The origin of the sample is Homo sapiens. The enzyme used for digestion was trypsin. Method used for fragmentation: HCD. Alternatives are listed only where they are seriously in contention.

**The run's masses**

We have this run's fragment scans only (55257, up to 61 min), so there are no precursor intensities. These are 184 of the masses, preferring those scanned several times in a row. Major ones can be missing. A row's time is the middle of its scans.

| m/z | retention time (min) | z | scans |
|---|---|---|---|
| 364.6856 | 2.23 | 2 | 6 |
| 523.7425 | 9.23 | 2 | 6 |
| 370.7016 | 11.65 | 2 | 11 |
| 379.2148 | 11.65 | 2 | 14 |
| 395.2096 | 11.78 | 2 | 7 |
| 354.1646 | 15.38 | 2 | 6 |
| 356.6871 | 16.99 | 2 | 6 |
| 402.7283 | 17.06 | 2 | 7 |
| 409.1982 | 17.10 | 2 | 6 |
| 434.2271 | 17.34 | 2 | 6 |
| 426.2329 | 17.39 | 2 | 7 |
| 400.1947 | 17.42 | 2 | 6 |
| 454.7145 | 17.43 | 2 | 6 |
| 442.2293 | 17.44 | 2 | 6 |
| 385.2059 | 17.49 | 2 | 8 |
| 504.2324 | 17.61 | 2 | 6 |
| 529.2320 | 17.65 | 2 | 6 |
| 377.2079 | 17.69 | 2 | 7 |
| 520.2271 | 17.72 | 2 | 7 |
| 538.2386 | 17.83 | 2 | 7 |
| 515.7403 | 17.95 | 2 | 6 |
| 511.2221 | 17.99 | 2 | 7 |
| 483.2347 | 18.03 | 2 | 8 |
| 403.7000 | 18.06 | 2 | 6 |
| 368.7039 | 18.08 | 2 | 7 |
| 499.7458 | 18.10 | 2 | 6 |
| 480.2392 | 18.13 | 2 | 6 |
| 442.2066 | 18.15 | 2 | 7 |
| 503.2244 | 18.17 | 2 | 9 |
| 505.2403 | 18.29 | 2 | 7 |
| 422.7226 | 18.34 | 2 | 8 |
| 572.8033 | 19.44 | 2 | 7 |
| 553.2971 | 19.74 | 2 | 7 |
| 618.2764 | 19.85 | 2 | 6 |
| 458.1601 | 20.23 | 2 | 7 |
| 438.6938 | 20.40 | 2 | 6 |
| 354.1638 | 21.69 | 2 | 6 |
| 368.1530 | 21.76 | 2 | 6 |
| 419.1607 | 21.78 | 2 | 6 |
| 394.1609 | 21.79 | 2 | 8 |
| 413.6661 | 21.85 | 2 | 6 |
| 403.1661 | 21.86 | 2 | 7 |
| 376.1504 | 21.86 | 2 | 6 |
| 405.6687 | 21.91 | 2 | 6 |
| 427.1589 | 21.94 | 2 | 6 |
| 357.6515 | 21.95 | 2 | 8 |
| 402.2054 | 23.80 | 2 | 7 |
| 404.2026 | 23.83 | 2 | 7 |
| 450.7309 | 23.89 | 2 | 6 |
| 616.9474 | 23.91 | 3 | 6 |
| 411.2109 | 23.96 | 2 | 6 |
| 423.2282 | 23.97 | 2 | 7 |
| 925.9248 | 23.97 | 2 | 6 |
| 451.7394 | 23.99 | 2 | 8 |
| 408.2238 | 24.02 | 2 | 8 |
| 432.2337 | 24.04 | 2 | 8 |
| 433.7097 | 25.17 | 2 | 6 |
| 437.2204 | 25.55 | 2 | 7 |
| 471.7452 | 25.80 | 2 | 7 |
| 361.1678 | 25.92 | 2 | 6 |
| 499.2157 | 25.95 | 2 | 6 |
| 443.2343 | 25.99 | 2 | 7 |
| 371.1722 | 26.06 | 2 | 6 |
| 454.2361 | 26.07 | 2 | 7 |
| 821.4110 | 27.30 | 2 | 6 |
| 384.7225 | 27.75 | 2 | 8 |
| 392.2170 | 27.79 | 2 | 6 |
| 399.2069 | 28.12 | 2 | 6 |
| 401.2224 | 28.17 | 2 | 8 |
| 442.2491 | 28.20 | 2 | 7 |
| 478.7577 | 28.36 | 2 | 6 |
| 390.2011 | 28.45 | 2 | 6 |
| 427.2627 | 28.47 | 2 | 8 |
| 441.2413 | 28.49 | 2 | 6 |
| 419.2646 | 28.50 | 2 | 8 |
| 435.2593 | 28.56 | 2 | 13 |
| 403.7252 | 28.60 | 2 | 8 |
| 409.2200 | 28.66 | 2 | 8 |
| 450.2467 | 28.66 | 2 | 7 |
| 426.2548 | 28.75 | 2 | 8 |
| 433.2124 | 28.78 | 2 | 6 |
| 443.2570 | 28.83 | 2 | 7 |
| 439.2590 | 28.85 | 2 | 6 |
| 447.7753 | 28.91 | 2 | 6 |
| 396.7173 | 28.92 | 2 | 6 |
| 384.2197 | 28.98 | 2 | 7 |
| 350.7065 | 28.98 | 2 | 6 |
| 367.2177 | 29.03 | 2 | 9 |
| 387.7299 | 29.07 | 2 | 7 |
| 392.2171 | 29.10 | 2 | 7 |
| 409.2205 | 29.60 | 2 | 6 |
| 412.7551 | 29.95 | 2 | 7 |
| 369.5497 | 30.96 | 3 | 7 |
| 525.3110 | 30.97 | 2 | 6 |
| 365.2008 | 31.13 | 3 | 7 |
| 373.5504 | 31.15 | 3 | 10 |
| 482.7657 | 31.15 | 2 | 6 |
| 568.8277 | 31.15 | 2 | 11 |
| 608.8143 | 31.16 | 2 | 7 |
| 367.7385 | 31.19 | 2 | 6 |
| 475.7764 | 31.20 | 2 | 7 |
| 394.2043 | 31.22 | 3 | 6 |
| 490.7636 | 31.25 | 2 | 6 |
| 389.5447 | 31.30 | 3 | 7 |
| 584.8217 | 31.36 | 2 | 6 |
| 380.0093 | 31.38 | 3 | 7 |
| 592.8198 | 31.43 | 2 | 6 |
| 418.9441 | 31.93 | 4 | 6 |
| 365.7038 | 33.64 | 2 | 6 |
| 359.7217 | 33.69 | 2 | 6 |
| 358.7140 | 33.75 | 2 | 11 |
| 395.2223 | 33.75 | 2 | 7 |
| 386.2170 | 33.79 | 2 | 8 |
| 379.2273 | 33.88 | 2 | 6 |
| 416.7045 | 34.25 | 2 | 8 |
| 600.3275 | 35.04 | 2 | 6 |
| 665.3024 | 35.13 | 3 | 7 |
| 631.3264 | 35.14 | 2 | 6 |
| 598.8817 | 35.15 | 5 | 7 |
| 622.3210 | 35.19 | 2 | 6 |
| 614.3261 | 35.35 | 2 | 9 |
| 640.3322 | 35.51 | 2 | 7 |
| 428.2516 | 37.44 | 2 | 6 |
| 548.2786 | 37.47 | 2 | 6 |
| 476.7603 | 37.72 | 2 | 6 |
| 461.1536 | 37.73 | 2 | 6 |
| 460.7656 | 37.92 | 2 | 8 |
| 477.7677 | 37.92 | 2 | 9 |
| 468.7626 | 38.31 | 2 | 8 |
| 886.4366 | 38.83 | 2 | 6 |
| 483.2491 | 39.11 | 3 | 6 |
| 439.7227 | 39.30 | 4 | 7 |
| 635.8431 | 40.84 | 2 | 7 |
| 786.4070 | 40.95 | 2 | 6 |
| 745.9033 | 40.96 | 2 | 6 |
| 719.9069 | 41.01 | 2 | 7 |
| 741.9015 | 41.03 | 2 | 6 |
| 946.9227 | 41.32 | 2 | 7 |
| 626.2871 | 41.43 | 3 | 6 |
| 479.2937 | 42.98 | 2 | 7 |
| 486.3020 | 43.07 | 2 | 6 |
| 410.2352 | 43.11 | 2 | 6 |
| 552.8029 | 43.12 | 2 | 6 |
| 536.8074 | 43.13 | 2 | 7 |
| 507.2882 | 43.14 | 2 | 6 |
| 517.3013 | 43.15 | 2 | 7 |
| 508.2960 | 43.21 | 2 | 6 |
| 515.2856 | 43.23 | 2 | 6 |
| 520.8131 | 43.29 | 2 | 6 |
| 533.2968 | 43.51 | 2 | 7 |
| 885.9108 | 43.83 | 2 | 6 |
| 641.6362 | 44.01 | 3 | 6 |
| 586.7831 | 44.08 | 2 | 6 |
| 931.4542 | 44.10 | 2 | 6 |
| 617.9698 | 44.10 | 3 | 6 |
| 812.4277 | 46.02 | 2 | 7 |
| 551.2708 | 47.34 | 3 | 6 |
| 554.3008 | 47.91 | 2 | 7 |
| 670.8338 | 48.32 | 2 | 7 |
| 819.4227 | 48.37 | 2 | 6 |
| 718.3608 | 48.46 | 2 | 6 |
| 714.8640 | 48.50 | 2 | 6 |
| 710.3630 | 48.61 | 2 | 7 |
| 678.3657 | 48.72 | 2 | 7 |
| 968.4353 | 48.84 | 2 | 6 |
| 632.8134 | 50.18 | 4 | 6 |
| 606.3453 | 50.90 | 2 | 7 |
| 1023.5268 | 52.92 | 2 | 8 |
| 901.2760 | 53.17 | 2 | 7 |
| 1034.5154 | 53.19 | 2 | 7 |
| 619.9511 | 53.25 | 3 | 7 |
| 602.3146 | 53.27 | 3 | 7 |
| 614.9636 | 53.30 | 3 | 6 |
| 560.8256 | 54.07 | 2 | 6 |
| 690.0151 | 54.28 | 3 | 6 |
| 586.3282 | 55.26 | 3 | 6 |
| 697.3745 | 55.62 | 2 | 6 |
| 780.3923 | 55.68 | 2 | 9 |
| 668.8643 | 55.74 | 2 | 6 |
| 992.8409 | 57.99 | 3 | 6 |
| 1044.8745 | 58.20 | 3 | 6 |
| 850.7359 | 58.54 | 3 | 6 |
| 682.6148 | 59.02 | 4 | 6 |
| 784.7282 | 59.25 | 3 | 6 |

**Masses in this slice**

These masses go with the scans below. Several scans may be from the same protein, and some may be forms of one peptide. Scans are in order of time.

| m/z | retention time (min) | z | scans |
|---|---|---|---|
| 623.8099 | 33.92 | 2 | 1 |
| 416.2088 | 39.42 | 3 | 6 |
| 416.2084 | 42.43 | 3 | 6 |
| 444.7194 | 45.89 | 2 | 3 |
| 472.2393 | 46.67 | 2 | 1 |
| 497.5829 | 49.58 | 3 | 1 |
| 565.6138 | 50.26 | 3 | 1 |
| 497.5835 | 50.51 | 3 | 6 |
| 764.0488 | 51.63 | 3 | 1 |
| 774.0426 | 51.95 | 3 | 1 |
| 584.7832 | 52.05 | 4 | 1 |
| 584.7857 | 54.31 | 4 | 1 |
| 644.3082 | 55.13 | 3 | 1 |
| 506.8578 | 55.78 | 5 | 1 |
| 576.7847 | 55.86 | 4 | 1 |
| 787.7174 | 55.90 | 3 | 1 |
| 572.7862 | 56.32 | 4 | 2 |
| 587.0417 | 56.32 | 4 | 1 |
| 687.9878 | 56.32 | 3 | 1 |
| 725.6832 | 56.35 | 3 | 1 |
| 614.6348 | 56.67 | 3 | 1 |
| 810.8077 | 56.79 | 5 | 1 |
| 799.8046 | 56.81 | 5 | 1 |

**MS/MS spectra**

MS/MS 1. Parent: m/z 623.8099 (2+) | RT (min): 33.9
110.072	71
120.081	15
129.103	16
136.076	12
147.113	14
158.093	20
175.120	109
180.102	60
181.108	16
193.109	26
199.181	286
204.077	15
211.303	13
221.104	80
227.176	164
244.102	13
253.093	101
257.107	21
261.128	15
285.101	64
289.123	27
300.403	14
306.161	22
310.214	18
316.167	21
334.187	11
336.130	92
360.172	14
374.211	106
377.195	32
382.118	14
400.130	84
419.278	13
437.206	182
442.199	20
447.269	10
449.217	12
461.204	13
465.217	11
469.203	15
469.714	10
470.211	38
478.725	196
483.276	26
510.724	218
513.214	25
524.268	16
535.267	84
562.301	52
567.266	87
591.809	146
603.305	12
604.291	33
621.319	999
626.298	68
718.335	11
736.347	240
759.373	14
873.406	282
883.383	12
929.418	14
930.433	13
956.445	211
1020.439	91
Assigned peaks:
immonium H 110.072
immonium F 120.081
y1-NH3 158.093
y1 175.120
a2 199.181
b2 227.176
HD internal 253.093
M(ox)H-CO internal 257.107
IM(ox) internal 261.128
M(ox)H internal 285.101
y2 306.161
b3-CH4SO 310.214
PFA internal 316.167
y3-NH3 360.172
b3 374.211
y3 377.195
M(ox)HD internal 400.130
y7^2 437.206
b4-CH4SO 447.269
y8-CH4SO^2 478.725
y8^2 510.724
IM(ox)HD internal 513.214
y4 524.268
y9-CH4SO^2 535.267
b5-CH4SO 562.301
y9^2 567.266
precursor-CH4SO^2 591.809
y5-NH3 604.291
y5 621.319
b5 626.298
y6-H2O 718.335
y6 736.347
y7 873.406
y8-CH4SO 956.445
y8 1020.439
Peptide call: IIM(ox)HDPFAMR
Estimated probability: 99%
Source protein: Phosphoenolpyruvate carboxykinase, cytosolic [GTP] (PCK1, P35558) (or a close relative)

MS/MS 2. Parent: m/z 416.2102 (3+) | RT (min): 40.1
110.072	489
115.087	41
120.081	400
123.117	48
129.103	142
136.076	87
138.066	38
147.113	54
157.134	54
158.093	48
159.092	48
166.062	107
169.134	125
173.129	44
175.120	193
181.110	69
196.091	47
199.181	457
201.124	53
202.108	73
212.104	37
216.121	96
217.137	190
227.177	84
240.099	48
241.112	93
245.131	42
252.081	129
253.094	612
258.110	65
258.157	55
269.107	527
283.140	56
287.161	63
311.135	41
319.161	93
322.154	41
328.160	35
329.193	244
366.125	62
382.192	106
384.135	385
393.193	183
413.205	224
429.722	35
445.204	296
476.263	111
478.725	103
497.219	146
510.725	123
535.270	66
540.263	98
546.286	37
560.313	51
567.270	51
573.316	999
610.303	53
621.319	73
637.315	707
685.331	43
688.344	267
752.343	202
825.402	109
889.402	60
Same neutral mass as scan 1, at another charge, but 6 min later. A modification may sit on another residue here, which would move the fragments between the two sites. The peaks in common include that scan's b2, y1, y8^2 and y9^2.
Assigned peaks:
immonium H 110.072
immonium F 120.081
y1-NH3 158.093
y1 175.120
a2 199.181
b2 227.177
y2-CH4SO 258.157
y5-CH4SO^2 287.161
y5^2 319.161
y2 322.154
y3-CH4SO 329.193
IMH internal 382.192
MHD internal 384.135
y3 393.193
y7-CH4SO^2 413.205
y7^2 445.204
y4-CH4SO 476.263
y8-CH4SO^2 478.725
IMHD internal 497.219
y8^2 510.725
y9-CH4SO^2 535.270
y4 540.263
y9^2 567.270
y5-CH4SO 573.316
b5 610.303
y5 637.315
y6-CH4SO 688.344
y6 752.343
y7-CH4SO 825.402
y7 889.402
Peptide call: IIMHDPFAM(ox)R
Estimated probability: 99%
Source protein: Phosphoenolpyruvate carboxykinase, cytosolic [GTP] (PCK1, P35558) (or a close relative)

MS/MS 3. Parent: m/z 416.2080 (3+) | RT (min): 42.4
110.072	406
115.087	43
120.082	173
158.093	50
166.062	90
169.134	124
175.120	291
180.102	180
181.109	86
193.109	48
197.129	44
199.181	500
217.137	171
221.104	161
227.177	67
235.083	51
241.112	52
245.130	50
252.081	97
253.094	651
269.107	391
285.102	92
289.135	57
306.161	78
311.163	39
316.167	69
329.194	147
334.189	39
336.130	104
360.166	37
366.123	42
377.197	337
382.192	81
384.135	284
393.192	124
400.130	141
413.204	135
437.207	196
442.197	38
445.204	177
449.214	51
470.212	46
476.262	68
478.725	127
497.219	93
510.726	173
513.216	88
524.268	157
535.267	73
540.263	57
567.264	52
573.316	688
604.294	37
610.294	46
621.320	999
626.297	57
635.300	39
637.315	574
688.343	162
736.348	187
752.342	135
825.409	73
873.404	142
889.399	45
The same neutral mass as scan 1, in a different charge state, but 9 min later. Recurring here: scan 1's y3, y4, y5, y6, y7, y7^2, y8^2 and y9^2.
Assigned peaks:
immonium H 110.072
immonium F 120.082
y1-NH3 158.093
y1 175.120
a2 199.181
b2 227.177
y2-NH3 289.135
y2 306.161
y5^2 311.163
PFA internal 316.167
y3 377.197
M(ox)HD internal 400.130
y7^2 437.207
y8-CH4SO^2 478.725
HDPF internal 497.219
y8^2 510.726
IM(ox)HD internal 513.216
y4 524.268
y9-CH4SO^2 535.267
y9^2 567.264
y5-NH3 604.294
y5 621.320
b5 626.297
y6 736.348
y7 873.404
Peptide call: IIM(ox)HDPFAMR
Estimated probability: 85%
Other contenders: IIMH(ox)DPFAMR (15%)
The peaks do not settle the modification site.
Source protein: Phosphoenolpyruvate carboxykinase, cytosolic [GTP] (PCK1, P35558) (or a close relative)

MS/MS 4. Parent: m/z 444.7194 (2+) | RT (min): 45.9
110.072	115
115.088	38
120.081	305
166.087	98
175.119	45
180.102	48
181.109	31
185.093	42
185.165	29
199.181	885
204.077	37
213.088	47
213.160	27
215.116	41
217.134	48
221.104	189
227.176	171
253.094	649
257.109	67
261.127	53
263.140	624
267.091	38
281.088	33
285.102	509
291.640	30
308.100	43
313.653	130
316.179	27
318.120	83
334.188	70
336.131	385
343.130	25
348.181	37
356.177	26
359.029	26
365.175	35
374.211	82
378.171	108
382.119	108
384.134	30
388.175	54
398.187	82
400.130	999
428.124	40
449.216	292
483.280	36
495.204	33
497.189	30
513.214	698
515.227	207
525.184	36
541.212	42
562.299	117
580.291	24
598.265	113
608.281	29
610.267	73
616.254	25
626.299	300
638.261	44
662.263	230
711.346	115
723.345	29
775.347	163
Compared with scan 3, the neutral mass is about 358.18 Da lighter. The peaks in common include that scan's b2 and b5. Moved by the same mass, divided by the ion's charge: scan 3's y4 to 166.087 (y1 here), y5 to 263.140 (y2 here), y6 to 378.171 (y3 here), y7 to 515.227 (y4 here), y9^2 to 388.175 (y6^2 here).
Assigned peaks:
immonium H 110.072
immonium F 120.081
y1 166.087
a2 199.181
b2 227.176
y2 263.140
b5^2 313.653
y6-CH4SO^2 356.177
b3 374.211
y3 378.171
y6^2 388.175
IM(ox)H internal 398.187
M(ox)HD internal 400.130
IM(ox)HD internal 513.214
y4 515.227
b5-CH4SO 562.299
y5-CH4SO 598.265
b5 626.299
y5 662.263
y6-CH4SO 711.346
b6 723.345
y6 775.347
Peptide call: IIM(ox)HDPF
Estimated probability: 99%
Source protein: Phosphoenolpyruvate carboxykinase, cytosolic [GTP] (PCK1, P35558) (or a close relative)

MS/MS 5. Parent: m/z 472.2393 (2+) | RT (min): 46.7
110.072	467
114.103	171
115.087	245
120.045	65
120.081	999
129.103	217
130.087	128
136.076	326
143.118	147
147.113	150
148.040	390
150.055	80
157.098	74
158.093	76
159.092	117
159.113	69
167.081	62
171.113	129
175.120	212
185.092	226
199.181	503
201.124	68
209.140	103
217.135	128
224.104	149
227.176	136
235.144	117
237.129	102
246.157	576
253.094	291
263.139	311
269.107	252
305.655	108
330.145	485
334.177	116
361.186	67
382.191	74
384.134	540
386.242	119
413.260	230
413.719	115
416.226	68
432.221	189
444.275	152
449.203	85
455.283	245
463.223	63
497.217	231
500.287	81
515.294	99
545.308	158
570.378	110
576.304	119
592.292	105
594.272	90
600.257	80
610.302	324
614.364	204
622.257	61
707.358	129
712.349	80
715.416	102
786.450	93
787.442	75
Compared with scan 2, this peptide measures about 303.14 Da lighter. The peaks in common include that scan's b2 and b5. Moved by the same mass: scan 2's y5 to 334.177 (y3 here), y6 to 449.203 (y4 here).
Assigned peaks:
immonium H 110.072
immonium F 120.081
a2 199.181
b2 227.176
b5^2 305.655
y3 334.177
IMH internal 382.191
MHD internal 384.134
y4 449.203
IMHD internal 497.217
b5-H2O 592.292
b5 610.302
b6 707.358
Peptide call: IIMHDPFA
Estimated probability: 50%
Other contenders: something unlisted (50%)
Source protein: Phosphoenolpyruvate carboxykinase, cytosolic [GTP] (PCK1, P35558) (or a close relative), if the peptide is right

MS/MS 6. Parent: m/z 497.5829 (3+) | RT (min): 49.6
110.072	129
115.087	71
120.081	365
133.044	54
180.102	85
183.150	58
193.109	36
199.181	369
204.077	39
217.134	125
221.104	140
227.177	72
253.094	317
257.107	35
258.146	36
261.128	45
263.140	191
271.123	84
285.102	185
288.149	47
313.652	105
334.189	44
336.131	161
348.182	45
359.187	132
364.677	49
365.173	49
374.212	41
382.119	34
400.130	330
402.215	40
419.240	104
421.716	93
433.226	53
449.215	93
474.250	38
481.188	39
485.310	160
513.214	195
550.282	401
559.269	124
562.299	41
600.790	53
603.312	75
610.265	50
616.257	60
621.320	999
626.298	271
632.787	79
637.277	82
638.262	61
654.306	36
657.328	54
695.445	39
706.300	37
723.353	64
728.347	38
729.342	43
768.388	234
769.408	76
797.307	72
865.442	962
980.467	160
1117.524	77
Compared with scan 2, this peptide measures about 244.12 Da heavier. The peaks in common include that scan's b2. Moved by the same mass, divided by the ion's charge: scan 2's y1 to 419.240 (y3 here), y8^2 to 632.787 (y10^2 here).
Assigned peaks:
immonium H 110.072
immonium F 120.081
a2 199.181
b2 227.177
HD internal 253.094
M(ox)H-CO internal 257.107
IM(ox) internal 261.128
y2 263.140
M(ox)H internal 285.102
MR internal 288.149
b5^2 313.652
AMR internal 359.187
b3 374.212
M(ox)HD internal 400.130
y3-NH3 402.215
y3 419.240
y7^2 433.226
IM(ox)HD internal 513.214
y4 550.282
y9^2 559.269
b5-CH4SO 562.299
y10-CH4SO^2 600.790
PFAMR internal 603.312
y5 621.320
b5 626.298
y10^2 632.787
b6 723.353
y6 768.388
y7 865.442
y8 980.467
y9 1117.524
Peptide call: IIM(ox)HDPFAMRPF
Estimated probability: 99%
Source protein: Phosphoenolpyruvate carboxykinase, cytosolic [GTP] (PCK1, P35558) (or a close relative)

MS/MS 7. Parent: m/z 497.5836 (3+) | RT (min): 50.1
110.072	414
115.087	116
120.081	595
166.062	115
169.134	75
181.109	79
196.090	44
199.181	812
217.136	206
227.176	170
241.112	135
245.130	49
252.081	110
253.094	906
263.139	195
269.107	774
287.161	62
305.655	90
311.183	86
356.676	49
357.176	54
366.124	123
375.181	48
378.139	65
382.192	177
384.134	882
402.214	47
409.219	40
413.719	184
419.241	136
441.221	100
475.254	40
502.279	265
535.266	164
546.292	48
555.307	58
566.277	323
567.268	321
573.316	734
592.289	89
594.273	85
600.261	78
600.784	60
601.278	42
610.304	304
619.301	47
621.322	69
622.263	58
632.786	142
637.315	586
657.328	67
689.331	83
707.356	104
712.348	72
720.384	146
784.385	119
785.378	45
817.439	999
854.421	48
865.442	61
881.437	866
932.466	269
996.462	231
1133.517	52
Same precursor as scan 6. A modification may sit on another residue here, which would move the fragments between the two sites. Recurring here: scan 6's b2, y2, y3 and y10^2.
Assigned peaks:
immonium H 110.072
immonium F 120.081
a2 199.181
b2 227.176
MH-CO internal 241.112
y2-H2O 245.130
HD internal 253.094
y2 263.139
MH internal 269.107
b5^2 305.655
AM(ox)R internal 375.181
IMH internal 382.192
MHD internal 384.134
y3-NH3 402.214
y7-CH4SO^2 409.219
y3 419.241
y7^2 441.221
y4-CH4SO 502.279
y9-CH4SO^2 535.266
y4 566.277
y9^2 567.268
y5-CH4SO 573.316
b5-H2O 592.289
y10-CH4SO^2 600.784
b5 610.304
PFAM(ox)R internal 619.301
y10^2 632.786
y5 637.315
y11-CH4SO^2 657.328
y11^2 689.331
b6 707.356
y6-CH4SO 720.384
y6 784.385
y7-CH4SO 817.439
b7 854.421
y7 881.437
y8-CH4SO 932.466
y8 996.462
y9 1133.517
Peptide call: IIMHDPFAM(ox)RPF
Estimated probability: 99%
Source protein: Phosphoenolpyruvate carboxykinase, cytosolic [GTP] (PCK1, P35558) (or a close relative)

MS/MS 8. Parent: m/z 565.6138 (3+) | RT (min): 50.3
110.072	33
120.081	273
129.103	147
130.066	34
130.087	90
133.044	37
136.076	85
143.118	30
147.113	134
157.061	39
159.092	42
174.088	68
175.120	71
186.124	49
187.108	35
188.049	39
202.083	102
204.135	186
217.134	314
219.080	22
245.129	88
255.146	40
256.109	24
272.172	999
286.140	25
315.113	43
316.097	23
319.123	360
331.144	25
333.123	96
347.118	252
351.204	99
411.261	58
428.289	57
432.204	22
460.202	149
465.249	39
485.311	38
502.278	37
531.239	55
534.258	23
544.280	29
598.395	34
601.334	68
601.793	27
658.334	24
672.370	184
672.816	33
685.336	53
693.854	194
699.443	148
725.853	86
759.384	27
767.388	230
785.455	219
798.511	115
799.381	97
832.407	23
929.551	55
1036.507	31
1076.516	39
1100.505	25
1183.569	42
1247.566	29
Assigned peaks:
immonium F 120.081
y1-H2O 129.103
y1-NH3 130.087
immonium Y 136.076
y1 147.113
y2-H2O 186.124
y2-NH3 187.108
y2 204.135
a2 217.134
b2 245.129
y3 351.204
y4 465.249
b9^2 534.258
precursor-CH4SO^3 544.280
b11^2 672.816
y6 685.336
y12-CH4SO^2 693.854
y12^2 725.853
y13-CH4SO^2 767.388
y13^2 799.381
y7 832.407
y9 1076.516
Peptide call: PFAM(ox)RPFFGYNFGK
Estimated probability: 95%
Source protein: Phosphoenolpyruvate carboxykinase, cytosolic [GTP] (PCK1, P35558)

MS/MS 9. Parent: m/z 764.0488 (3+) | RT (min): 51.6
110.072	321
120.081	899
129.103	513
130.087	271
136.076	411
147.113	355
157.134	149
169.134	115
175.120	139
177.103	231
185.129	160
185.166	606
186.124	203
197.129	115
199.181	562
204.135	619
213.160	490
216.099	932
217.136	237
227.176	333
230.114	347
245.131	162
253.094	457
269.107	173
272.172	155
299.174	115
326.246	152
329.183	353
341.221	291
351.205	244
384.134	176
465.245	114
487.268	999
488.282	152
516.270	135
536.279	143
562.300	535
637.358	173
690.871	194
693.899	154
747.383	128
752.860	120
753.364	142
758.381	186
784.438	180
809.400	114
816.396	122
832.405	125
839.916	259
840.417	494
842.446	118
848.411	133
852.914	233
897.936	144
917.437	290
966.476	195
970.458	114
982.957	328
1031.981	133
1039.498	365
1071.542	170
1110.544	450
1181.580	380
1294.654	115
Assigned peaks:
immonium H 110.072
immonium F 120.081
y1-H2O 129.103
y1-NH3 130.087
immonium Y 136.076
y1 147.113
y2-H2O 186.124
a2 199.181
y2 204.135
b2 227.176
y3 351.205
MHD internal 384.134
y4 465.245
y7 832.405
y14^2 839.916
y14^2+i 840.417
Peptide call: IIMHDPFAMRPFFGYNFGK via the M+2 peak
Estimated probability: 90%
Source protein: Phosphoenolpyruvate carboxykinase, cytosolic [GTP] (PCK1, P35558)

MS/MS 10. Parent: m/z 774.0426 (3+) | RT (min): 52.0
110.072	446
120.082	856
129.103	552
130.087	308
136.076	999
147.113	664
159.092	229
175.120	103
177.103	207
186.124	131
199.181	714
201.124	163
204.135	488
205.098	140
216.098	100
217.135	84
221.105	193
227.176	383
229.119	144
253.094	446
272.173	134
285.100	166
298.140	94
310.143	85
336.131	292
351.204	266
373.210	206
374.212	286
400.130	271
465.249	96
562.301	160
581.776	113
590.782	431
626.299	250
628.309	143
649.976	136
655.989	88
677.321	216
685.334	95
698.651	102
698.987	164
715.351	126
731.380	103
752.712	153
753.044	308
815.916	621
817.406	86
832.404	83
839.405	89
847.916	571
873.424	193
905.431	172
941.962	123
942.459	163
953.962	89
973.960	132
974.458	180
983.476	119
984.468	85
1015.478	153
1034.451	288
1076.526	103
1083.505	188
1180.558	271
Relative to scan 8, the neutral mass is about 625.29 Da heavier. The peaks in common include scan 8's y1, y2, y3, y4, y6, y7 and y9.
Assigned peaks:
immonium H 110.072
immonium F 120.082
y1-H2O 129.103
y1-NH3 130.087
immonium Y 136.076
y1 147.113
FG-CO internal 177.103
y2-H2O 186.124
a2 199.181
y2 204.135
FG internal 205.098
b2 227.176
HD internal 253.094
y3 351.204
b3 374.212
M(ox)HD internal 400.130
y4 465.249
b5-CH4SO 562.301
b5 626.299
y5 628.309
y6 685.334
y17^3 698.651
y17^3+i 698.987
precursor-CH4SO^3 752.712
precursor-CH4SO^3+i 753.044
y14-CH4SO^2 815.916
y7 832.404
y14-NH3^2 839.405
y14^2 847.916
y15-CH4SO^2 873.424
y15^2 905.431
y16-CH4SO^2 941.962
y16-CH4SO^2+i 942.459
y16^2 973.960
y16^2+i 974.458
y9 1076.526
Peptide call: IIM(ox)HDPFAM(ox)RPFFGYNFGK
Estimated probability: 99%
Source protein: Phosphoenolpyruvate carboxykinase, cytosolic [GTP] (PCK1, P35558)

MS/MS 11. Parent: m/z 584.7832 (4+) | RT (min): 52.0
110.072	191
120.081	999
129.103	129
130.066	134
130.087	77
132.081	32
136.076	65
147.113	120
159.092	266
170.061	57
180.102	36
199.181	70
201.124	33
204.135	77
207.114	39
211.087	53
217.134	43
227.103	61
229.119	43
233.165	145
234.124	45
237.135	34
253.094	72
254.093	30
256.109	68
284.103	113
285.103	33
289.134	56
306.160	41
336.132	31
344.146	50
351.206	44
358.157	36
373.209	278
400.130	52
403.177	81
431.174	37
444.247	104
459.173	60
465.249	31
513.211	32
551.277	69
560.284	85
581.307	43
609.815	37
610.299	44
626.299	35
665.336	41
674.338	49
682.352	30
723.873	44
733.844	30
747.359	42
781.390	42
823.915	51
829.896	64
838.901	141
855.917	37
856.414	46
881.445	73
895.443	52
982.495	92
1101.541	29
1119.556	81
Assigned peaks:
immonium H 110.072
immonium F 120.081
y1-H2O 129.103
y1-NH3 130.087
immonium Y 136.076
y1 147.113
a2 199.181
y2 204.135
y3 351.206
M(ox)HD internal 400.130
y4 465.249
IM(ox)HD internal 513.211
b5 626.299
y12^2 733.844
y14^2 855.917
y14^2+i 856.414
Peptide call: IIM(ox)HDPFAM(diox)RPFFGYNFGK
Estimated probability: 30%
Other contenders: IIMH(ox)DPFAM(diox)RPFFGYNFGK (5%); something unlisted (65%)
The peaks do not settle the modification site.
Source protein: Phosphoenolpyruvate carboxykinase, cytosolic [GTP] (PCK1, P35558), if the peptide is right

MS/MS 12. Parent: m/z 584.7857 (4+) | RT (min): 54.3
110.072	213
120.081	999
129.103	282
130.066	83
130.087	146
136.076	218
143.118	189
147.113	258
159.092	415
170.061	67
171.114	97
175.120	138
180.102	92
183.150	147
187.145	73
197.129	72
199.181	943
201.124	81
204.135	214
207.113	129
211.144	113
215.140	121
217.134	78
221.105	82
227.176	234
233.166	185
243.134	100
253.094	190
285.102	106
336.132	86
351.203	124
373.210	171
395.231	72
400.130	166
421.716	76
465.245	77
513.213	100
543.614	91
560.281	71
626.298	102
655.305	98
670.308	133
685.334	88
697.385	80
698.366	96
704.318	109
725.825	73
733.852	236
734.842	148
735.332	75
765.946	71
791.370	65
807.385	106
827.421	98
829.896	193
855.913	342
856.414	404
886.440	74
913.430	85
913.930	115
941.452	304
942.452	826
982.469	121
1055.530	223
Relative to scan 10, this peptide measures about 16.01 Da heavier. Shared peaks include that scan's b2, b5, y1, y2, y3, y4 and y6. Moved by the same mass, divided by the ion's charge: scan 10's y14^2 to 855.913, y15^2 to 913.430.
Assigned peaks:
immonium H 110.072
immonium F 120.081
y1-H2O 129.103
y1-NH3 130.087
immonium Y 136.076
y1 147.113
a2 199.181
y2 204.135
b2 227.176
HD internal 253.094
M(ox)H internal 285.102
y3 351.203
M(ox)HD internal 400.130
y4 465.245
IM(ox)HD internal 513.213
b5 626.298
y6 685.334
y12^2 733.852
y13^2 807.385
y14^2 855.913
y14^2+i 856.414
y15^2 913.430
y15^2+i 913.930
b8 941.452
Peptide call: IIM(ox)HDPFAM(diox)RPFFGYNFGK
Estimated probability: 60%
Other contenders: IIMH(ox)DPFAM(diox)RPFFGYNFGK (20%); something unlisted (20%)
The peaks do not settle the modification site.
Source protein: Phosphoenolpyruvate carboxykinase, cytosolic [GTP] (PCK1, P35558)

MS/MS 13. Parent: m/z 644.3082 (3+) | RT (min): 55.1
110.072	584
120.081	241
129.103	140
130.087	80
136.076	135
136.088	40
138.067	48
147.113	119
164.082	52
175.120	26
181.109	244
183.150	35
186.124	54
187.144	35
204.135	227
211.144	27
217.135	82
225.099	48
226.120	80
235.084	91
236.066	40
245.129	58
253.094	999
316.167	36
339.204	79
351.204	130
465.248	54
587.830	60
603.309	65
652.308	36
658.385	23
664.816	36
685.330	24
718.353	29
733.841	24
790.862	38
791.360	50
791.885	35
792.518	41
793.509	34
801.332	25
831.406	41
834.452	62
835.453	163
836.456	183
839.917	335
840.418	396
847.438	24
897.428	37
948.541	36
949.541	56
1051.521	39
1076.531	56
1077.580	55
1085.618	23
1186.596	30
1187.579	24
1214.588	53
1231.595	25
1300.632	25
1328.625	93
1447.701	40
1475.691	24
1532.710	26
Relative to scan 8, the neutral mass is about 236.08 Da heavier. Recurring here: that scan's y1, y2, y3, y4, y6 and y9. Moved by the same mass, divided by the ion's charge: that scan's b9^2 to 652.308 (b11^2 here), b11^2 to 790.862 (b13^2 here).
Assigned peaks:
immonium H 110.072
immonium F 120.081
y1-H2O 129.103
y1-NH3 130.087
immonium Y 136.076
y1 147.113
y2-H2O 186.124
y2 204.135
PF-CO internal 217.135
a2 225.099
b2-H2O 235.084
PF internal 245.129
b2 253.094
PFA internal 316.167
y3 351.204
y4 465.248
PFAMR internal 603.309
b11^2 652.308
y6 685.330
b12^2 733.841
b13^2 790.862
b13^2+i 791.360
y14-NH3^2 831.406
y14^2 839.917
y14^2+i 840.418
y15^2 897.428
y9 1076.531
Peptide call: HDPFAMRPFFGYNFGK
Estimated probability: 99%
Source protein: Phosphoenolpyruvate carboxykinase, cytosolic [GTP] (PCK1, P35558)

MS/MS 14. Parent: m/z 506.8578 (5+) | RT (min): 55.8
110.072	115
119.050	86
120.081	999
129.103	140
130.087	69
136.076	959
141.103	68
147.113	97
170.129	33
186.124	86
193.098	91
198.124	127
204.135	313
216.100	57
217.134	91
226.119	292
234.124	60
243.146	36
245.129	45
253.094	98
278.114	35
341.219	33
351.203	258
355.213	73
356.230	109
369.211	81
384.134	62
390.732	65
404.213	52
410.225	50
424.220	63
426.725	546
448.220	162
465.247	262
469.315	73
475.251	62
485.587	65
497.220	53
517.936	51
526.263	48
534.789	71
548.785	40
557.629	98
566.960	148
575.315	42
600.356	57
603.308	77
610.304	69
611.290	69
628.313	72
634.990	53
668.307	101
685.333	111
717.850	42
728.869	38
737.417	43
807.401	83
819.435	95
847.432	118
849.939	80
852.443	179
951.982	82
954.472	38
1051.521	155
Assigned peaks:
immonium H 110.072
immonium F 120.081
y1-H2O 129.103
y1-NH3 130.087
immonium Y 136.076
y1 147.113
y2-H2O 186.124
y2 204.135
PF-CO internal 217.134
b2-NH3 226.119
b2 243.146
PF internal 245.129
HD internal 253.094
YN internal 278.114
y3 351.203
b3 356.230
b6^2 369.211
MHD internal 384.134
b7^2 426.725
y4-NH3 448.220
y4 465.247
b4 469.315
b8^2 475.251
b12^3 485.587
IMHD internal 497.220
b13^3 517.936
b9^2 548.785
b14^3 566.960
b5 600.356
PFAMR internal 603.308
y5-NH3 611.290
y5 628.313
b16^3 634.990
y6-NH3 668.307
y6 685.333
y12^2 717.850
b6 737.417
b14^2 849.939
b7 852.443
b16^2 951.982
Peptide call: (cam)-GKIIMHDPFAMRPFFGYNFGK
Estimated probability: 35%
Other contenders: GK(cam)IIMHDPFAMRPFFGYNFGK (35%); something unlisted (30%)
The peaks do not settle the modification site.
Source protein: Phosphoenolpyruvate carboxykinase, cytosolic [GTP] (PCK1, P35558), if the peptide is right

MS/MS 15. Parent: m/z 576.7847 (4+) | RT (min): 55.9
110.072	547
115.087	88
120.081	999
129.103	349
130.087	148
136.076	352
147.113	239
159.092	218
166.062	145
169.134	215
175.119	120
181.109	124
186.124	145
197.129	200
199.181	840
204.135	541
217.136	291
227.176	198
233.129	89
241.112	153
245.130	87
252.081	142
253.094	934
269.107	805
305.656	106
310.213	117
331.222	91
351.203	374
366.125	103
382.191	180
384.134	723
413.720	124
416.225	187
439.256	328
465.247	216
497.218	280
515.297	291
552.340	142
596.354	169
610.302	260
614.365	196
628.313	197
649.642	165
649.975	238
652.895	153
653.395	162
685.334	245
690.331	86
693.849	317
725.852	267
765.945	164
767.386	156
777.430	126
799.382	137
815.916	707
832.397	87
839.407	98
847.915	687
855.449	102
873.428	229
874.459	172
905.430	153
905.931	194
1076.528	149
Relative to scan 10, the neutral mass is about 16.00 Da lighter. Shared peaks include that scan's y3, y4, y5, y6, y7, y9, y14^2 and y15^2. Shifted by that mass: that scan's b5 to 610.302.
Assigned peaks:
immonium H 110.072
immonium F 120.081
y1-H2O 129.103
y1-NH3 130.087
immonium Y 136.076
y1 147.113
y2-H2O 186.124
a2 199.181
y2 204.135
PF-CO internal 217.136
b2 227.176
y4^2 233.129
MH-CO internal 241.112
PF internal 245.130
HD internal 253.094
MH internal 269.107
b5^2 305.656
y3 351.203
IMH internal 382.191
MHD internal 384.134
y4 465.247
IMHD internal 497.218
b5 610.302
y5 628.313
y16^3 649.642
y16^3+i 649.975
y6 685.334
y11^2 690.331
y12-CH4SO^2 693.849
y12^2 725.852
y13-CH4SO^2 767.386
y13^2 799.382
y14-CH4SO^2 815.916
y7 832.397
y14-NH3^2 839.407
y14^2 847.915
y15-CH4SO^2 873.428
y15^2 905.430
y15^2+i 905.931
y9 1076.528
Peptide call: IIMHDPFAM(ox)RPFFGYNFGK
Estimated probability: 99%
Source protein: Phosphoenolpyruvate carboxykinase, cytosolic [GTP] (PCK1, P35558)

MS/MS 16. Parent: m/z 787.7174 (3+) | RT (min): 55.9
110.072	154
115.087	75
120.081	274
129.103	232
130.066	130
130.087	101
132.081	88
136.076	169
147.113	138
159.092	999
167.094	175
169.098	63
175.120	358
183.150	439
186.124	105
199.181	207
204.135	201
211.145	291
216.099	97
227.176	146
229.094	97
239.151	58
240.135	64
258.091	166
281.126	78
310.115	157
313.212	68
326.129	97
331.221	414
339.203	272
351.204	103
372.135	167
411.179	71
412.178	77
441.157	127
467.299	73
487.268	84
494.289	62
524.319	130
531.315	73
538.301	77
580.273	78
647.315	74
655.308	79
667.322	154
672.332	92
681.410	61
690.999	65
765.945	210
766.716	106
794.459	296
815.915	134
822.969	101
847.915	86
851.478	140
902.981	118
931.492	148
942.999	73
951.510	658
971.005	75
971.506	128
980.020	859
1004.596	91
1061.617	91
Assigned peaks:
immonium H 110.072
immonium F 120.081
y1-H2O 129.103
y1-NH3 130.087
immonium Y 136.076
y1 147.113
y2-H2O 186.124
a2 199.181
y2 204.135
b2 227.176
y3 351.204
b5 667.322
y14-CH4SO^2 815.915
y14^2 847.915
Peptide call: IIMH(cam)DPFAM(ox)RPFFGYNFGK
Estimated probability: 25%
Other contenders: IIM(cam)HDPFAM(ox)RPFFGYNFGK (10%); something unlisted (65%)
The peaks do not settle the modification site.
Source protein: Phosphoenolpyruvate carboxykinase, cytosolic [GTP] (PCK1, P35558), if the peptide is right

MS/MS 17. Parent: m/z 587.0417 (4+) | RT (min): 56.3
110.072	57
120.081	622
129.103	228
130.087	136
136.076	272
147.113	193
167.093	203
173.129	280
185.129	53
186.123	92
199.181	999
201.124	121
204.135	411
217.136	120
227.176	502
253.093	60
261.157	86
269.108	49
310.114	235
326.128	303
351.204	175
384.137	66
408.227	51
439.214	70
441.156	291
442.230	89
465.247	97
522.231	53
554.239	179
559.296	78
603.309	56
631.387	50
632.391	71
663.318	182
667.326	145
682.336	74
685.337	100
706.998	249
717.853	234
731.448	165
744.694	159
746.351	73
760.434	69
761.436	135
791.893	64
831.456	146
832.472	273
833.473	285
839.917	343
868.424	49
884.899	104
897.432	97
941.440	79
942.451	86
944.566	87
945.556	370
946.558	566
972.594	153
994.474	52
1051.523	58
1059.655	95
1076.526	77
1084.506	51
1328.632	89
Relative to scan 10, this peptide measures about 25.03 Da heavier. The peaks in common include scan 10's b2, y1, y2, y3, y4, y6 and y9. Moved by the same mass, divided by the ion's charge: that scan's y17^3 to 706.998.
Assigned peaks:
immonium H 110.072
immonium F 120.081
y1-H2O 129.103
y1-NH3 130.087
immonium Y 136.076
y1 147.113
y2-H2O 186.123
a2 199.181
y2 204.135
b2 227.176
H(cam)D internal 310.114
MH(cam) internal 326.128
y3 351.204
IMH(cam) internal 439.214
MH(cam)D internal 441.156
y4 465.247
IMH(cam)D internal 554.239
PFAMR internal 603.309
y16^3 663.318
b5 667.326
y11^2 682.336
y6 685.337
y17^3 706.998
y12^2 717.853
y18^3 744.694
y14^2 839.917
y15^2 897.432
y16^2 994.474
y9 1076.526
Peptide call: IIMH(cam)DPFAMRPFFGYNFGK
Estimated probability: 80%
Other contenders: IIM(cam)HDPFAMRPFFGYNFGK (5%); something unlisted (15%)
The peaks do not settle the modification site.
Source protein: Phosphoenolpyruvate carboxykinase, cytosolic [GTP] (PCK1, P35558)

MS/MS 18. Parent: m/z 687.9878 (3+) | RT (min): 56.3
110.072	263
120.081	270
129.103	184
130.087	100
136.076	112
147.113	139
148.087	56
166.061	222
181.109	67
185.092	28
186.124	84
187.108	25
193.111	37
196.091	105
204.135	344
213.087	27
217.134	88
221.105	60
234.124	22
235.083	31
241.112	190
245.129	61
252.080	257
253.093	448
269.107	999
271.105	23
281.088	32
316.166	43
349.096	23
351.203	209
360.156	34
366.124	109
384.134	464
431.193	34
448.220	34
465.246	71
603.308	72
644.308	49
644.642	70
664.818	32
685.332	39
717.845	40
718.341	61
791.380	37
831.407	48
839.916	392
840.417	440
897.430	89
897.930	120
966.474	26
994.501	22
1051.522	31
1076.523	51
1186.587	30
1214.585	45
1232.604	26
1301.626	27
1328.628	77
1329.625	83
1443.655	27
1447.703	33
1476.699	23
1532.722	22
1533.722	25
Compared with scan 13, the neutral mass is about 131.04 Da heavier. Recurring here: scan 13's y1, y2, y3, y4, y6, y9, y14^2 and y15^2. Shifted by that mass: scan 13's b2 to 384.134 (b3 here).
Assigned peaks:
immonium H 110.072
immonium F 120.081
y1-H2O 129.103
y1-NH3 130.087
immonium Y 136.076
y1 147.113
DP-CO internal 185.092
y2-H2O 186.124
y2-NH3 187.108
y2 204.135
DP internal 213.087
PF-CO internal 217.134
a2 241.112
PF internal 245.129
HD internal 253.093
b2 269.107
PFA internal 316.166
y3 351.203
DPF internal 360.156
b3-H2O 366.124
b3 384.134
DPFA internal 431.193
y4-NH3 448.220
y4 465.246
PFAMR internal 603.308
y16^3 644.308
y16^3+i 644.642
y6 685.332
y14-NH3^2 831.407
y14^2 839.916
y14^2+i 840.417
y15^2 897.430
y15^2+i 897.930
y9 1076.523
Peptide call: MHDPFAMRPFFGYNFGK
Estimated probability: 99%
Source protein: Phosphoenolpyruvate carboxykinase, cytosolic [GTP] (PCK1, P35558)

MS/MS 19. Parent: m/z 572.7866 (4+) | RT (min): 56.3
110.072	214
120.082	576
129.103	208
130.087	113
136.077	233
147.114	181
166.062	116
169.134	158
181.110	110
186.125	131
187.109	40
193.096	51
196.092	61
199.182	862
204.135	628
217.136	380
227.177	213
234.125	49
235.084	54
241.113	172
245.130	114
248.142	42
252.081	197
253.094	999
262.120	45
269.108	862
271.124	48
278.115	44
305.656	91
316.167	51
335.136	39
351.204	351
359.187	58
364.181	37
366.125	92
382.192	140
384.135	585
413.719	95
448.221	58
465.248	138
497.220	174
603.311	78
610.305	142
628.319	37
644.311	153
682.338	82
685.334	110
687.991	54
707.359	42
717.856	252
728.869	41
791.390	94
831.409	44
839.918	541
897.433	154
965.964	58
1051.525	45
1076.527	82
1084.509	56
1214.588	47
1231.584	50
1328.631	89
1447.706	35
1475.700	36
Against scan 15, this peptide measures about 15.99 Da lighter. Shared peaks include scan 15's b5, b5^2, y1, y2, y3, y4, y6 and y9. Shifted by that mass, divided by the ion's charge: that scan's y11^2 to 682.338, y12^2 to 717.856, y13^2 to 791.390, y14^2 to 839.918, y15^2 to 897.433.
Assigned peaks:
immonium H 110.072
immonium F 120.082
y1-H2O 129.103
y1-NH3 130.087
immonium Y 136.077
y1 147.114
y2-H2O 186.125
y2-NH3 187.109
a2 199.182
y2 204.135
PF-CO internal 217.136
b2 227.177
NF-CO internal 234.125
MH-CO internal 241.113
PF internal 245.130
b4^2 248.142
HD internal 253.094
NF internal 262.120
MH internal 269.108
YN internal 278.115
b5^2 305.656
PFA internal 316.167
GYN internal 335.136
y3 351.204
AMR internal 359.187
IMH internal 382.192
MHD internal 384.135
y4-NH3 448.221
y4 465.248
IMHD internal 497.220
PFAMR internal 603.311
b5 610.305
y16^3 644.311
y11^2 682.338
y6 685.334
y17^3 687.991
b6 707.359
y12^2 717.856
b12^2 728.869
y13^2 791.390
y14-NH3^2 831.409
y14^2 839.918
y15^2 897.433
y16^2 965.964
y9 1076.527
Peptide call: IIMHDPFAMRPFFGYNFGK
Estimated probability: 99%
Source protein: Phosphoenolpyruvate carboxykinase, cytosolic [GTP] (PCK1, P35558)

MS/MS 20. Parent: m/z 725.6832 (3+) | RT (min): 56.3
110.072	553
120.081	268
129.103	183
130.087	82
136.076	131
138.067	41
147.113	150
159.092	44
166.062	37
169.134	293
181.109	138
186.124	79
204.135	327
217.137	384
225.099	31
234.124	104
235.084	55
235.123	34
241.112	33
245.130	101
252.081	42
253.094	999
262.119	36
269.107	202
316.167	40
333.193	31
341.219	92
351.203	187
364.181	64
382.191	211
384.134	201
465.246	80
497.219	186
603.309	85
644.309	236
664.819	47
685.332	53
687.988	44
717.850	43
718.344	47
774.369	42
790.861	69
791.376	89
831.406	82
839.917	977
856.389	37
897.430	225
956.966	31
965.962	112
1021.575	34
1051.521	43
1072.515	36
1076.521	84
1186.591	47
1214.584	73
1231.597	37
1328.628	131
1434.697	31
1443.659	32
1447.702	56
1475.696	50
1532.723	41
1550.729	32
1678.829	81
Compared with scan 18, this peptide measures about 113.09 Da heavier. The peaks in common include scan 18's y2, y3, y4, y6, y9, y14^2, y15^2 and y16^3. Moved by the same mass: that scan's b2 to 382.191 (b3 here), b3 to 497.219 (b4 here).
Assigned peaks:
immonium H 110.072
immonium F 120.081
y1-H2O 129.103
y1-NH3 130.087
immonium Y 136.076
y1 147.113
y2-H2O 186.124
y2 204.135
a2 217.137
HD-CO internal 225.099
NF-CO internal 234.124
MH-CO internal 241.112
b2 245.130
HD internal 253.094
NF internal 262.119
MH internal 269.107
PFA internal 316.167
y3-H2O 333.193
y3 351.203
b3-H2O 364.181
b3 382.191
MHD internal 384.134
y4 465.246
b4 497.219
PFAMR internal 603.309
y16^3 644.309
y6 685.332
y17^3 687.988
y12^2 717.850
b13^2 774.369
y14-NH3^2 831.406
y14^2 839.917
y15^2 897.430
y16^2 965.962
y9 1076.521
y12 1434.697
y14 1678.829
Peptide call: IMHDPFAMRPFFGYNFGK
Estimated probability: 99%
Source protein: Phosphoenolpyruvate carboxykinase, cytosolic [GTP] (PCK1, P35558)

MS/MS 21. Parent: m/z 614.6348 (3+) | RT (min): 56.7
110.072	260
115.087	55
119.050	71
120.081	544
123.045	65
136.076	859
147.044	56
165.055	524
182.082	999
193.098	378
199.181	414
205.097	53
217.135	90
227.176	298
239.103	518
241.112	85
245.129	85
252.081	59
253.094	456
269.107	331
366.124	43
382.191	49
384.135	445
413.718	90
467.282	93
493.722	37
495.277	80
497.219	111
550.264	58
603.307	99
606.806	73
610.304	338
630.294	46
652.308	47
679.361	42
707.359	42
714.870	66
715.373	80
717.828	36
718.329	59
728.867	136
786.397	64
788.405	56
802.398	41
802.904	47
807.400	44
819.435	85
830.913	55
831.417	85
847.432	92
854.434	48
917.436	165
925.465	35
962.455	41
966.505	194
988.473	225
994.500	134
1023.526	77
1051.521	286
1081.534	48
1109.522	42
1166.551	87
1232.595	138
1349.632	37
Relative to scan 19, the neutral mass is about 446.23 Da lighter. The peaks in common include scan 19's b2, b5, b6 and b12^2. Moved by the same mass: that scan's y6 to 239.103 (y2 here), y9 to 630.294 (y5 here).
Assigned peaks:
immonium H 110.072
immonium F 120.081
immonium Y 136.076
y1 182.082
a2 199.181
FG internal 205.097
PF-CO internal 217.135
b2 227.176
y2 239.103
MH-CO internal 241.112
PF internal 245.129
HD internal 253.094
MH internal 269.107
IMH internal 382.191
MHD internal 384.135
a4 467.282
b4 495.277
IMHD internal 497.219
PFAMR internal 603.307
b10^2 606.806
b5 610.304
y5 630.294
a6 679.361
b6 707.359
b12^2 728.867
y6 786.397
b13^2 802.398
b13^2+i 802.904
b14^2 830.913
b14^2+i 831.417
b7 854.434
y7 917.436
b8 925.465
y8 988.473
y10 1232.595
Peptide call: IIMHDPFAMRPFFGY
Estimated probability: 99%
Source protein: Phosphoenolpyruvate carboxykinase, cytosolic [GTP] (PCK1, P35558) (or a close relative)

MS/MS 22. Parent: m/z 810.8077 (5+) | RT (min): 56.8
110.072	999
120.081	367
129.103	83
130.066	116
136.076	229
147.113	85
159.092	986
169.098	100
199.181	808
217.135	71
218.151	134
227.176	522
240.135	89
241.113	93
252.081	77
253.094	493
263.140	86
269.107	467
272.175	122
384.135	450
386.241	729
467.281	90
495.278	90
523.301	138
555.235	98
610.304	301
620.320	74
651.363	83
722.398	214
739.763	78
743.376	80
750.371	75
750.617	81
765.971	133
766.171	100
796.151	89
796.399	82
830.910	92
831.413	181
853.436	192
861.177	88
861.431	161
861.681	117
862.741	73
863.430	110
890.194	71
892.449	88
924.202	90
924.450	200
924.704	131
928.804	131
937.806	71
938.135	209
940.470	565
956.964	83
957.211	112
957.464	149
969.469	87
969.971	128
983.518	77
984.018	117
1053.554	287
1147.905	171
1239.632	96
Assigned peaks: nothing assigned
Peptide call: unknown

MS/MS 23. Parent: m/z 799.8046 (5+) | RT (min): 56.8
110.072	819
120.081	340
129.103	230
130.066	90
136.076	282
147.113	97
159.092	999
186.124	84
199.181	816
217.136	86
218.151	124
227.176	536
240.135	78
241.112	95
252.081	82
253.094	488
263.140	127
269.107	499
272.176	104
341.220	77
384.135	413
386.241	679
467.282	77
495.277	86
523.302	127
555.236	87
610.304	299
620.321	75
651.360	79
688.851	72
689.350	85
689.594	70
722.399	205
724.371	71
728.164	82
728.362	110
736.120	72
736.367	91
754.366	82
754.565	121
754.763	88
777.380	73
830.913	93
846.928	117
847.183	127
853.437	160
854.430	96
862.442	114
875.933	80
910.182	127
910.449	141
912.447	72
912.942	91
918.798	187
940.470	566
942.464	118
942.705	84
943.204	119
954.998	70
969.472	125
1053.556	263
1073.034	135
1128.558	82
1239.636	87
Assigned peaks:
immonium H 110.072
immonium F 120.081
y1-H2O 129.103
immonium Y 136.076
y1 147.113
immonium W 159.092
GK internal 186.124
a2 199.181
y2 218.151
b2 227.176
PAA internal 240.135
MH-CO internal 241.112
HD internal 253.094
MH internal 269.107
MHD internal 384.135
y4 386.241
a4 467.282
b4 495.277
y5 523.302
b5 610.304
y11^2 620.321
y6 651.360
y12^2 688.851
b6-H2O 689.350
y7 722.399
y13^2 724.371
b14^2 830.913
y8 853.437
b7 854.430
y15^2 862.442
b15^2 912.447
b15^2+i 912.942
b23^3 918.798
y9 940.470
y17^2 954.998
b16^2 969.472
y10 1053.556
y29^3 1128.558
y11 1239.636
Peptide call: IIMHDPFAMRPFFGYNFGKYLAHWLSMAQHPAAK via the M+2 peak
Estimated probability: 99%
Source protein: Phosphoenolpyruvate carboxykinase, cytosolic [GTP] (PCK1, P35558)

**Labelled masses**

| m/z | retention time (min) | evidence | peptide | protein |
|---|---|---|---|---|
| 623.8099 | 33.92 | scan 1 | IIM(ox)HDPFAMR | PCK1 (or a close relative) |
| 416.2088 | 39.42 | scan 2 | IIMHDPFAM(ox)R | PCK1 (or a close relative) |
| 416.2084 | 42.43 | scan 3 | IIM(ox)HDPFAMR (site uncertain) | PCK1 (or a close relative) |
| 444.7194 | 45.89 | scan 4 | IIM(ox)HDPF | PCK1 (or a close relative) |
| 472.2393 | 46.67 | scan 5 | IIMHDPFA (uncertain) | PCK1 (or a close relative), if the peptide is right |
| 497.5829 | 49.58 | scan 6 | IIM(ox)HDPFAMRPF | PCK1 (or a close relative) |
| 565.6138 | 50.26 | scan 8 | PFAM(ox)RPFFGYNFGK | PCK1 |
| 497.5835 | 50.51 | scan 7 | IIMHDPFAM(ox)RPF | PCK1 (or a close relative) |
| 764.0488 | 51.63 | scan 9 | IIMHDPFAMRPFFGYNFGK via the M+2 peak | PCK1 |
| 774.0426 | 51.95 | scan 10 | IIM(ox)HDPFAM(ox)RPFFGYNFGK | PCK1 |
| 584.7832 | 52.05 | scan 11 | IIM(ox)HDPFAM(diox)RPFFGYNFGK (only a guess) | PCK1, if the peptide is right |
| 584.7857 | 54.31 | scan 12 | IIM(ox)HDPFAM(diox)RPFFGYNFGK (site uncertain) | PCK1 |
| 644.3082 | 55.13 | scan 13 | HDPFAMRPFFGYNFGK | PCK1 |
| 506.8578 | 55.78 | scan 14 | (cam)-GKIIMHDPFAMRPFFGYNFGK (only a guess) | PCK1, if the peptide is right |
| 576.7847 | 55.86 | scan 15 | IIMHDPFAM(ox)RPFFGYNFGK | PCK1 |
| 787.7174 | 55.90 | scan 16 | IIMH(cam)DPFAM(ox)RPFFGYNFGK (only a guess) | PCK1, if the peptide is right |
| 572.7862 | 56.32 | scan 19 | IIMHDPFAMRPFFGYNFGK | PCK1 |
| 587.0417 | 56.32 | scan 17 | IIMH(cam)DPFAMRPFFGYNFGK (site uncertain) | PCK1 |
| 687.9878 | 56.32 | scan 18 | MHDPFAMRPFFGYNFGK | PCK1 |
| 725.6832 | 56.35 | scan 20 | IMHDPFAMRPFFGYNFGK | PCK1 |
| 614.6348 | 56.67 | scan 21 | IIMHDPFAMRPFFGY | PCK1 (or a close relative) |
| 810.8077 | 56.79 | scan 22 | no label | - |
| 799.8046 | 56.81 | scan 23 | IIMHDPFAMRPFFGYNFGKYLAHWLSMAQHPAAK via the M+2 peak | PCK1 |

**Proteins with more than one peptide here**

- Scans 1, 2, 3, 4, 6, 7, 8, 9, 10, 12, 13, 15, 17, 18, 19, 20, 21 and 23: 10 peptides of Phosphoenolpyruvate carboxykinase, cytosolic [GTP] (PCK1, P35558). These scans cover residues 474-507 of its 622 residues. 4 of the peptides could also come from a close relative. Scans 5, 11, 14 and 16 may belong here too.